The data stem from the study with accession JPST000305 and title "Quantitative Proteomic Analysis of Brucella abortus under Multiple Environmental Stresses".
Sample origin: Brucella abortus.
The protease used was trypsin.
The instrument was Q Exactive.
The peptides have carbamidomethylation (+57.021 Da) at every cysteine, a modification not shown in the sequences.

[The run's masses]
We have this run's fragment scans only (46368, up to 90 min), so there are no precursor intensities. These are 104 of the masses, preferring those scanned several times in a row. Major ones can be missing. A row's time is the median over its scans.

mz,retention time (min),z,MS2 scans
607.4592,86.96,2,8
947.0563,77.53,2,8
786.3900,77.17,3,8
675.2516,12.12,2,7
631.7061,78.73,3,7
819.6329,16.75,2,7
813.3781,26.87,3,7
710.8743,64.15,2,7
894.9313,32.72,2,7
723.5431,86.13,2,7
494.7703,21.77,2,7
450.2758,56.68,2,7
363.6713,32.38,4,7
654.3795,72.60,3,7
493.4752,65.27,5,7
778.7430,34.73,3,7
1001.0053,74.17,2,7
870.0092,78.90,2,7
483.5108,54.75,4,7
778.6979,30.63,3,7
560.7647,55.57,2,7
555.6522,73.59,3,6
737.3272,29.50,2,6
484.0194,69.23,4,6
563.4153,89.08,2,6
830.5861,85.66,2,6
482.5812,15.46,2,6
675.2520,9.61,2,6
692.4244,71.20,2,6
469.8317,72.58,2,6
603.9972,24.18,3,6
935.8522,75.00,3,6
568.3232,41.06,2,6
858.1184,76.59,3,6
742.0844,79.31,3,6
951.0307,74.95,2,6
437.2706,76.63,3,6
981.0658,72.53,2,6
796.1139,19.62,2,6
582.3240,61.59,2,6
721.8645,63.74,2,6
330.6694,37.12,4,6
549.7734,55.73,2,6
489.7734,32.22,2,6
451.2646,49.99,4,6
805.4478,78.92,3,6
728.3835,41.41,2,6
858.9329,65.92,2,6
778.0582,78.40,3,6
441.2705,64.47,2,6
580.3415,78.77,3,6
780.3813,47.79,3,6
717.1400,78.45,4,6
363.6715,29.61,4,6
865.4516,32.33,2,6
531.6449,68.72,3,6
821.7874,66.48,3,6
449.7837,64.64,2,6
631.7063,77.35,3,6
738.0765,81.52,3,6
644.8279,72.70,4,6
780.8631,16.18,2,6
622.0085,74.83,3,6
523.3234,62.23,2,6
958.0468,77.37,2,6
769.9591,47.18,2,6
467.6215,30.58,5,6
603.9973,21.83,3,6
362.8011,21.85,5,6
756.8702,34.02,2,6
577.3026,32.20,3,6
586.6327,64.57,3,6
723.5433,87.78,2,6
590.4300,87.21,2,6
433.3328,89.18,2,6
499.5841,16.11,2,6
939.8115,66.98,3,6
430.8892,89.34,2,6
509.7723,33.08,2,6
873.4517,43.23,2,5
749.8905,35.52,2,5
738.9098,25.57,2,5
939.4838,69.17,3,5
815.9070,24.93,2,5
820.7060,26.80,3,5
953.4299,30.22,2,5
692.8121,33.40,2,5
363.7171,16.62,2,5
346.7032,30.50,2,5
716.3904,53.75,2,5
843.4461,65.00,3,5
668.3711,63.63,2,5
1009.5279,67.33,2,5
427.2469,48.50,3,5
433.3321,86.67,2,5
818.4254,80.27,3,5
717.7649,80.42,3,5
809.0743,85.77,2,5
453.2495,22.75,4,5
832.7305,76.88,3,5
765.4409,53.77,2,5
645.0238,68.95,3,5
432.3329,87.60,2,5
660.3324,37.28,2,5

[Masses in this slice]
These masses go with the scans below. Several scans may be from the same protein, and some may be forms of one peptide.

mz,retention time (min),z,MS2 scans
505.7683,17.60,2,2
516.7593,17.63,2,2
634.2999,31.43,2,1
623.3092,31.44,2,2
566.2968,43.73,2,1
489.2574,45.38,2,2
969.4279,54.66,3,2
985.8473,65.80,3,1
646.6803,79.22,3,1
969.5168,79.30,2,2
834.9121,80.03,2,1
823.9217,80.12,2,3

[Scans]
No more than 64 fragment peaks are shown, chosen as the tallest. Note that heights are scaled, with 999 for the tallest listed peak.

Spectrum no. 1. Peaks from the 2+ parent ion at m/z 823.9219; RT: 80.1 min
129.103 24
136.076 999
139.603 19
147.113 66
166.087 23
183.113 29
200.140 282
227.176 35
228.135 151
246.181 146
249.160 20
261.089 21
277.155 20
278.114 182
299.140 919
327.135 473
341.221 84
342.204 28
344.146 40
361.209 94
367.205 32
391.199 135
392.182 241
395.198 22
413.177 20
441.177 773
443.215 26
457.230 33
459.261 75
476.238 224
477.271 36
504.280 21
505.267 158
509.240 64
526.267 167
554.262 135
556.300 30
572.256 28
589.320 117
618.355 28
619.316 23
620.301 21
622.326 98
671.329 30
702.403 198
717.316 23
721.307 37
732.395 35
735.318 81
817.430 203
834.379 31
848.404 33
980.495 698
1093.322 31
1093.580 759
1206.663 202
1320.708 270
Top hit: YYNIIYDLIDDVK, very high, 99%
Peak identities: {"129.103": "y1-H2O", "136.076": "imm(Y)", "147.113": "y1", "200.140": "int. NI-CO", "227.176": "int. II", "228.135": "int. NI", "246.181": "y2", "249.160": "int. IY-CO", "277.155": "int. IY", "278.114": "int. YN", "299.140": "a2", "327.135": "b2", "341.221": "int. NII", "342.204": "int. DLI", "344.146": "int. IDD", "361.209": "y3", "391.199": "int. YNI", "392.182": "int. IYD", "441.177": "b3", "443.215": "int. IDDV", "457.230": "int. DLID", "476.238": "y4", "504.280": "int. YNII", "505.267": "int. IIYD", "526.267": "a4", "554.262": "b4", "589.320": "y5", "702.403": "y6", "817.430": "y7", "980.495": "y8", "1093.580": "y9", "1206.663": "y10", "1320.708": "y11"}

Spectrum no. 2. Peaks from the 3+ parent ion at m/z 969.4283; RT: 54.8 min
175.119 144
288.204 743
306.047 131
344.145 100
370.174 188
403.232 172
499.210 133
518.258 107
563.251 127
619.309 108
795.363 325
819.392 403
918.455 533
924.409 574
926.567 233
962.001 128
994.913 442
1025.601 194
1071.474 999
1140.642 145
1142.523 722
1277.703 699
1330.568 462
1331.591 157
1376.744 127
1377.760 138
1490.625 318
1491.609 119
Top hit: FKDEVAEVPSGQECGMAFENYDDIR, very high, 99%
Peak identities: {"175.119": "y1", "288.204": "y2", "344.145": "int. DEV", "370.174": "int. PSGQ", "403.232": "y3", "518.258": "y4", "563.251": "y9-NH3(2+)", "619.309": "b5", "795.363": "y6", "819.392": "b7", "918.455": "b8", "924.409": "y7", "994.913": "y17(2+)", "1071.474": "y8", "1142.523": "y9", "1330.568": "y11", "1490.625": "y12"}

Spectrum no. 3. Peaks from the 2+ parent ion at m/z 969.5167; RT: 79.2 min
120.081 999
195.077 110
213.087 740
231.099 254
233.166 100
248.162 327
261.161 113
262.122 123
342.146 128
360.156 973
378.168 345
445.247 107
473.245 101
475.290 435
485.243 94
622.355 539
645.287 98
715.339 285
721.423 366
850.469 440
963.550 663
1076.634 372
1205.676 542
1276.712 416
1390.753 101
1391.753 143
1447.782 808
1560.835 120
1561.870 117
Top hit: ETFLGNAEILEVFNITK, very high, 99%
Peak identities: {"120.081": "imm(F)", "213.087": "b2-H2O", "231.099": "b2", "233.166": "int. FL-CO", "248.162": "y2", "261.161": "int. FL", "360.156": "b3-H2O", "378.168": "b3", "473.245": "b4-H2O", "475.290": "y4", "622.355": "y5", "645.287": "b6-NH3", "715.339": "b7-H2O", "721.423": "y6", "850.469": "y7", "963.550": "y8", "1076.634": "y9", "1205.676": "y10", "1276.712": "y11", "1390.753": "y12", "1391.753": "y12 isotope", "1447.782": "y13"}

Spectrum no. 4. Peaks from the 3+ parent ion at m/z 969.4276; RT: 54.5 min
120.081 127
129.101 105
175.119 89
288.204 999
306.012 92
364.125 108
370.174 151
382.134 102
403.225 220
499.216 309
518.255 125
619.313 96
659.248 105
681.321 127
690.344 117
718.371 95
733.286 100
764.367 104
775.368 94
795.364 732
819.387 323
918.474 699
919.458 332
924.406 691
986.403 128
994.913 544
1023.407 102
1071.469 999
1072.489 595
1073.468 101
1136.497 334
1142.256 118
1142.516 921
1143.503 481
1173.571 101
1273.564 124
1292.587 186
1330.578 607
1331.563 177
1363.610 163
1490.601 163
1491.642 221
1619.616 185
The same precursor as scan 2 and at about the same time. Recurring here: that scan's y4, y6, y7, y8, y9, y11, y12 and y17(2+).
Top hit: FKDEVAEVPSGQECGMAFENYDDIR, very high, 99%
Peak identities: {"120.081": "imm(F)", "175.119": "y1", "288.204": "y2", "370.174": "int. PSGQ", "403.225": "y3", "499.216": "int. PSGQE", "518.255": "y4", "619.313": "b5", "659.248": "int. PSGQEC", "681.321": "y5", "690.344": "b6", "795.364": "y6", "819.387": "b7", "918.474": "b8", "924.406": "y7", "986.403": "y17-NH3(2+)", "994.913": "y17(2+)", "1071.469": "y8", "1142.516": "y9", "1273.564": "y10", "1330.578": "y11", "1490.601": "y12", "1619.616": "y13"}

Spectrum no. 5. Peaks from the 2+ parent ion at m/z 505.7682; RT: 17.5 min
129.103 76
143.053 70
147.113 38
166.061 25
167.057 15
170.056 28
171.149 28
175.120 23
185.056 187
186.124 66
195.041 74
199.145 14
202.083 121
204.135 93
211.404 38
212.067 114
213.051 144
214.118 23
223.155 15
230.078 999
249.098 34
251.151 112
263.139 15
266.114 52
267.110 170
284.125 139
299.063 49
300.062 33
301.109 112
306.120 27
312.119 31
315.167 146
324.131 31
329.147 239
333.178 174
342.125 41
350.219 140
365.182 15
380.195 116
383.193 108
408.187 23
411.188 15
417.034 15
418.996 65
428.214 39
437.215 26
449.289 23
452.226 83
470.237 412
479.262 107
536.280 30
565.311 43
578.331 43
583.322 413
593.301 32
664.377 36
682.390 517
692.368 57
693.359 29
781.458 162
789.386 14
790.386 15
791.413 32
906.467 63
Top hit: DNVVIHEGK, very high, 99%
Peak identities: {"129.103": "y1-H2O", "147.113": "y1", "171.149": "int. VV-CO", "186.124": "y2-H2O", "199.145": "int. VV", "202.083": "a2", "204.135": "y2", "212.067": "b2-H2O", "213.051": "b2-NH3", "214.118": "int. NV", "223.155": "int. IH-CO", "230.078": "b2", "249.098": "int. HE-H2O", "251.151": "int. IH", "267.110": "int. HE", "306.120": "int. HEG-H2O", "312.119": "b3-NH3", "315.167": "y3-H2O", "324.131": "int. HEG", "329.147": "b3", "333.178": "y3", "350.219": "int. VIH", "380.195": "int. IHE", "411.188": "b4-NH3", "428.214": "b4", "437.215": "int. IHEG", "449.289": "int. VVIH", "452.226": "y4-H2O", "470.237": "y4", "479.262": "int. VIHE", "565.311": "y5-H2O", "583.322": "y5", "664.377": "y6-H2O", "682.390": "y6", "781.458": "y7", "789.386": "b7-H2O"}

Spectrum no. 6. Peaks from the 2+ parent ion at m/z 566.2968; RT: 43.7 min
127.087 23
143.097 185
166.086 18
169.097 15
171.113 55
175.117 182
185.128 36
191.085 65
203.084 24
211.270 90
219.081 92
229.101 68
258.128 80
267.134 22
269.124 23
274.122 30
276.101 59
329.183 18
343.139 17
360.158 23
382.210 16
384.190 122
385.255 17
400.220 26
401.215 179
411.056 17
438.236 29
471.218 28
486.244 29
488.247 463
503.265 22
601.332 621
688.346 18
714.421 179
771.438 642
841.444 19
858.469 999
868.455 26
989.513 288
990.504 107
Top hit: AAMSGLLSPER, very high, 99%
Peak identities: {"171.113": "int. GL", "175.117": "y1", "191.085": "int. MS-CO", "203.084": "int. AM", "219.081": "int. MS", "274.122": "b3", "276.101": "int. MSG", "384.190": "y3-NH3", "401.215": "y3", "471.218": "y4-NH3", "488.247": "y4", "601.332": "y5", "714.421": "y6", "771.438": "y7", "841.444": "y8-NH3", "858.469": "y8", "989.513": "y9"}

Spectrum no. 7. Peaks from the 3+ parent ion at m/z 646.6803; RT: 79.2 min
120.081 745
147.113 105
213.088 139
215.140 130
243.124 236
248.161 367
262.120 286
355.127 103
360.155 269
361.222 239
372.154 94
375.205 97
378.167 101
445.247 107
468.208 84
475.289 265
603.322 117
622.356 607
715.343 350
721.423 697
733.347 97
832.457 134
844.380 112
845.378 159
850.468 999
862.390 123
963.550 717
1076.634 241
The same neutral mass as scan 3, in a different charge state and at about the same time. Shared peaks include scan 3's b3, y2, y4, y5, y6, y7, y8 and y9.
Top hit: ETFLGNAEILEVFNITK, very high, 99%
Peak identities: {"120.081": "imm(F)", "147.113": "y1", "213.088": "b2-H2O", "215.140": "int. IT", "248.161": "y2", "262.120": "int. FN", "360.155": "b3-H2O", "372.154": "int. GNAE", "375.205": "int. FNI", "378.167": "b3", "475.289": "y4", "622.356": "y5", "715.343": "b7-H2O", "721.423": "y6", "733.347": "b7", "832.457": "y7-H2O", "844.380": "b8-H2O", "845.378": "b8-NH3", "850.468": "y7", "862.390": "b8", "963.550": "y8", "1076.634": "y9"}

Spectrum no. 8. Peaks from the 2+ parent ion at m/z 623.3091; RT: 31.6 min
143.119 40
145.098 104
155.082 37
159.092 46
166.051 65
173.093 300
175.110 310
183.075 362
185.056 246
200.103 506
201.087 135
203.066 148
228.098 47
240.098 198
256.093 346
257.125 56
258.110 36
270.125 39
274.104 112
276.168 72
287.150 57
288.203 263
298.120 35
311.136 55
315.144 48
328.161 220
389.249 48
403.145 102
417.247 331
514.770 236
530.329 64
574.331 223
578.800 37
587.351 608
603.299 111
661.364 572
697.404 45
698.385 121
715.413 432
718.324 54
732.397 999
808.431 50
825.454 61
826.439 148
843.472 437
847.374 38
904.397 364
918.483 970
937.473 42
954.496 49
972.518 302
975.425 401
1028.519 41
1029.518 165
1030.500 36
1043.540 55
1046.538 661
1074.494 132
Top hit: DSAEQQGIEIR, very high, 99%
Peak identities: {"185.056": "b2-H2O", "203.066": "b2", "256.093": "b3-H2O", "274.104": "b3", "288.203": "y2", "403.145": "b4", "417.247": "y3", "530.329": "y4", "587.351": "y5", "697.404": "y6-H2O", "698.385": "y6-NH3", "715.413": "y6", "825.454": "y7-H2O", "826.439": "y7-NH3", "843.472": "y7", "954.496": "y8-H2O", "972.518": "y8", "1043.540": "y9"}
Probable co-eluting peptide: AQQWASGQITR, charge 2, m/z 623.32; its peaks: b2 200.103, y2 276.168, b3 328.161, y3 389.249, y5 574.331, y6 661.364, y7 732.397, y8 918.483, y9 1046.538

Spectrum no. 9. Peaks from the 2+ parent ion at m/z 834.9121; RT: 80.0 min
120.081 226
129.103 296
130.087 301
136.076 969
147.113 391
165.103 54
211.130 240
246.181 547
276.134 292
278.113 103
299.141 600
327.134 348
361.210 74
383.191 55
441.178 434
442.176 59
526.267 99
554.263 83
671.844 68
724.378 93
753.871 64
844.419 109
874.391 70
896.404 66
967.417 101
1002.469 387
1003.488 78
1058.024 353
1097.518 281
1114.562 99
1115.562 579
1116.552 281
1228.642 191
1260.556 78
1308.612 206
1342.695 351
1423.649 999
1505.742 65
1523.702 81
Compared with scan 1, this peptide measures about 21.98 Da heavier. The peaks in common include scan 1's b2, b3, b4, y1, y2 and y3. Moved by the same mass: that scan's y6 to 724.378, y8 to 1002.469, y9 to 1115.562, y10 to 1228.642, y11 to 1342.695.
Top hit: YYNIIYDLIDDVK with a sodium ion in place of a proton (+21.982 Da) (unlocalised), high, 90%
Peak identities: {"129.103": "y1-H2O", "130.087": "y1-NH3", "136.076": "imm(Y)", "147.113": "y1", "246.181": "y2", "278.113": "int. YN", "299.141": "a2", "327.134": "b2", "361.210": "y3", "441.178": "b3", "526.267": "a4", "554.263": "b4", "671.844": "y11(2+)", "724.378": "y6", "1002.469": "y8", "1115.562": "y9", "1228.642": "y10", "1308.612": "b10", "1342.695": "y11", "1423.649": "b11", "1505.742": "y12"}

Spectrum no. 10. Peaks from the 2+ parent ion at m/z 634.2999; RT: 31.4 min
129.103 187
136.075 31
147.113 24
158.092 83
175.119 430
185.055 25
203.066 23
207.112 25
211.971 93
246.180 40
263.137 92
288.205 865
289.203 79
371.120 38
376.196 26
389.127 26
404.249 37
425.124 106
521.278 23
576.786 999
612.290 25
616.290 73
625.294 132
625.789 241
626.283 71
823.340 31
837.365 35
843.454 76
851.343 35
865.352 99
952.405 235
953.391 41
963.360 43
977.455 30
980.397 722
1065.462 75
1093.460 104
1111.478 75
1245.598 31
Relative to scan 8, the neutral mass is about 21.98 Da heavier. Shared peaks include that scan's b2, y2 and y7. Moved by the same mass: scan 8's b4 to 425.124.
Top hit: DSAEQQGIEIR and a sodium ion in place of a proton (+21.982 Da), position not fixed by the fragments, moderate, 75% / something else, very low, 25%
Peak identities: {"158.092": "y1-NH3", "175.119": "y1", "185.055": "b2-H2O", "203.066": "b2", "288.205": "y2", "425.124": "b4", "576.786": "y10(2+)", "625.294": "parent-H2O(2+)", "625.789": "parent-NH3(2+)", "843.454": "y7", "851.343": "b8", "952.405": "a9", "963.360": "b9-NH3", "977.455": "y8-NH3", "980.397": "b9", "1093.460": "b10"}

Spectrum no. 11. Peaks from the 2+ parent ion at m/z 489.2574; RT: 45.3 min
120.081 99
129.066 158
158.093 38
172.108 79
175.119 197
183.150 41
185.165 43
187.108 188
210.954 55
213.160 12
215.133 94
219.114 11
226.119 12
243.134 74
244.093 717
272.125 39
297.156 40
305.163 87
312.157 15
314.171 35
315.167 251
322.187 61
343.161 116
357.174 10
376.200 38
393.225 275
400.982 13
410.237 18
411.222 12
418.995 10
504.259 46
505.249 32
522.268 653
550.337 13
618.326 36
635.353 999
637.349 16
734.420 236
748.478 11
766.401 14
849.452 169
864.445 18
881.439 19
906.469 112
Top hit: AGDVIEAFR, very high, 99%
Peak identities: {"120.081": "imm(F)", "129.066": "b2", "158.093": "y1-NH3", "175.119": "y1", "185.165": "int. VI-CO", "213.160": "int. VI", "219.114": "int. AF", "243.134": "int. IE", "244.093": "b3", "272.125": "int. GDV", "305.163": "y2-NH3", "314.171": "int. IEA", "315.167": "a4", "322.187": "y2", "343.161": "b4", "376.200": "y3-NH3", "393.225": "y3", "504.259": "y4-H2O", "522.268": "y4", "618.326": "y5-NH3", "635.353": "y5", "734.420": "y6", "849.452": "y7", "906.469": "y8"}

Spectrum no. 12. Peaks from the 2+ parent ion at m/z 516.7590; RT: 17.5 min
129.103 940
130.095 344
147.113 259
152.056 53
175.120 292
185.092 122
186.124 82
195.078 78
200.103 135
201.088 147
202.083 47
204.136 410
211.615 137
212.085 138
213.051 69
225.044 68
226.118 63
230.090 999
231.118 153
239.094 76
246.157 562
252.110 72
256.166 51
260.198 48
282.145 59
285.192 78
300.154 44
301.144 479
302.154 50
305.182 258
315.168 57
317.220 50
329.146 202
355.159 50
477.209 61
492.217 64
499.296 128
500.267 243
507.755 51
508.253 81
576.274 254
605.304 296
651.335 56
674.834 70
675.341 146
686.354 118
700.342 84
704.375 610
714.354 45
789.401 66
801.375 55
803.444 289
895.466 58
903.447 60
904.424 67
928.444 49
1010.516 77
Compared with scan 5, this peptide measures about 21.98 Da heavier. Recurring here: scan 5's b3, y1 and y2. Moved by the same mass: scan 5's y3 to 355.159, y4 to 492.217, y5 to 605.304, y6 to 704.375, y7 to 803.444.
Top hit: DNVVIHEGK + a sodium ion in place of a proton (+21.982 Da) (site open), high, 90%
Peak identities: {"129.103": "y1-H2O", "147.113": "y1", "186.124": "y2-H2O", "202.083": "a2", "204.136": "y2", "213.051": "b2-NH3", "329.146": "b3", "355.159": "y3", "492.217": "y4", "507.755": "parent-H2O(2+)", "508.253": "parent-NH3(2+)", "605.304": "y5", "686.354": "y6-H2O", "704.375": "y6", "803.444": "y7"}

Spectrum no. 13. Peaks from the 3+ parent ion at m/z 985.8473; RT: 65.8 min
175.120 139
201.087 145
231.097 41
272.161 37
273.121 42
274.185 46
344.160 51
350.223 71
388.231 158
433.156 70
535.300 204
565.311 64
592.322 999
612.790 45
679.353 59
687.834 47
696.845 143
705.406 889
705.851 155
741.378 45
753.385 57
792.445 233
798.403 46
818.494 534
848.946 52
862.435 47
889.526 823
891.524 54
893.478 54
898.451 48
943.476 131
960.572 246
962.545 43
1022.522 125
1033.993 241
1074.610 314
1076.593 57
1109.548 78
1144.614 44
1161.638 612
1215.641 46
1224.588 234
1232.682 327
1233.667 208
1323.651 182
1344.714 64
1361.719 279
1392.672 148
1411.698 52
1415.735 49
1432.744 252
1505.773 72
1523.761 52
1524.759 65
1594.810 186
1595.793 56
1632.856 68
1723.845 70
Top hit: IVHSGAGGITESDVSLAEASNAAIIGFNVR, very high, 99%
Peak identities: {"175.120": "y1", "201.087": "int. AE", "231.097": "int. TE", "272.161": "int. GIT", "273.121": "int. ASN", "274.185": "y2", "350.223": "b3", "388.231": "y3", "433.156": "int. TESD", "535.300": "y4", "565.311": "b6", "592.322": "y5", "612.790": "b13(2+)", "679.353": "b8", "696.845": "b15-H2O(2+)", "705.406": "y6", "705.851": "b15(2+)", "753.385": "b16-H2O(2+)", "792.445": "b9", "818.494": "y7", "862.435": "b18(2+)", "889.526": "y8", "893.478": "b10", "960.572": "y9", "1022.522": "b11", "1033.993": "b22(2+)", "1074.610": "y10", "1109.548": "b12", "1144.614": "y11-NH3", "1161.638": "y11", "1215.641": "y12-NH3", "1224.588": "b13", "1232.682": "y12", "1323.651": "b14", "1344.714": "y13-NH3", "1361.719": "y13", "1392.672": "b15-H2O", "1415.735": "y14-NH3", "1432.744": "y14", "1505.773": "b16-H2O", "1523.761": "b16", "1524.759": "b16 isotope", "1594.810": "b17", "1632.856": "y16", "1723.845": "b18"}

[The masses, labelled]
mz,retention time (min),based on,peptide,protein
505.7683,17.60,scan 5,DNVVIHEGK,infB
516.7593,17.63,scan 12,"DNVVIHEGK and a sodium ion in place of a proton (+21.982 Da), position not fixed by the fragments",infB
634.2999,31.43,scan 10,DSAEQQGIEIR with a sodium ion in place of a proton (+21.982 Da); the site is not settled (uncertain),"infB, if the peptide is right"
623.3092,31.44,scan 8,DSAEQQGIEIR,infB
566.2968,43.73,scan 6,AAMSGLLSPER,infB
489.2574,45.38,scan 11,AGDVIEAFR,infB
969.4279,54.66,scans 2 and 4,FKDEVAEVPSGQECGMAFENYDDIR,infB
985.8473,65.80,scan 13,IVHSGAGGITESDVSLAEASNAAIIGFNVR,infB
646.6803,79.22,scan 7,ETFLGNAEILEVFNITK,infB
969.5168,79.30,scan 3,ETFLGNAEILEVFNITK,infB
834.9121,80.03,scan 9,YYNIIYDLIDDVK with a sodium ion in place of a proton (+21.982 Da); the site is not settled,infB
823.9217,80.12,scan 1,YYNIIYDLIDDVK,infB

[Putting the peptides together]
- Scans 1, 2, 3, 4, 5, 6, 7, 8, 9, 11, 12 and 13: 8 peptides of Translation initiation factor IF-2 (infB, Q57AA0). These scans cover residues 790-819, 826-860, 862-878, 903-911 and 918-951 of its 959 residues. Scan 10 may belong here too.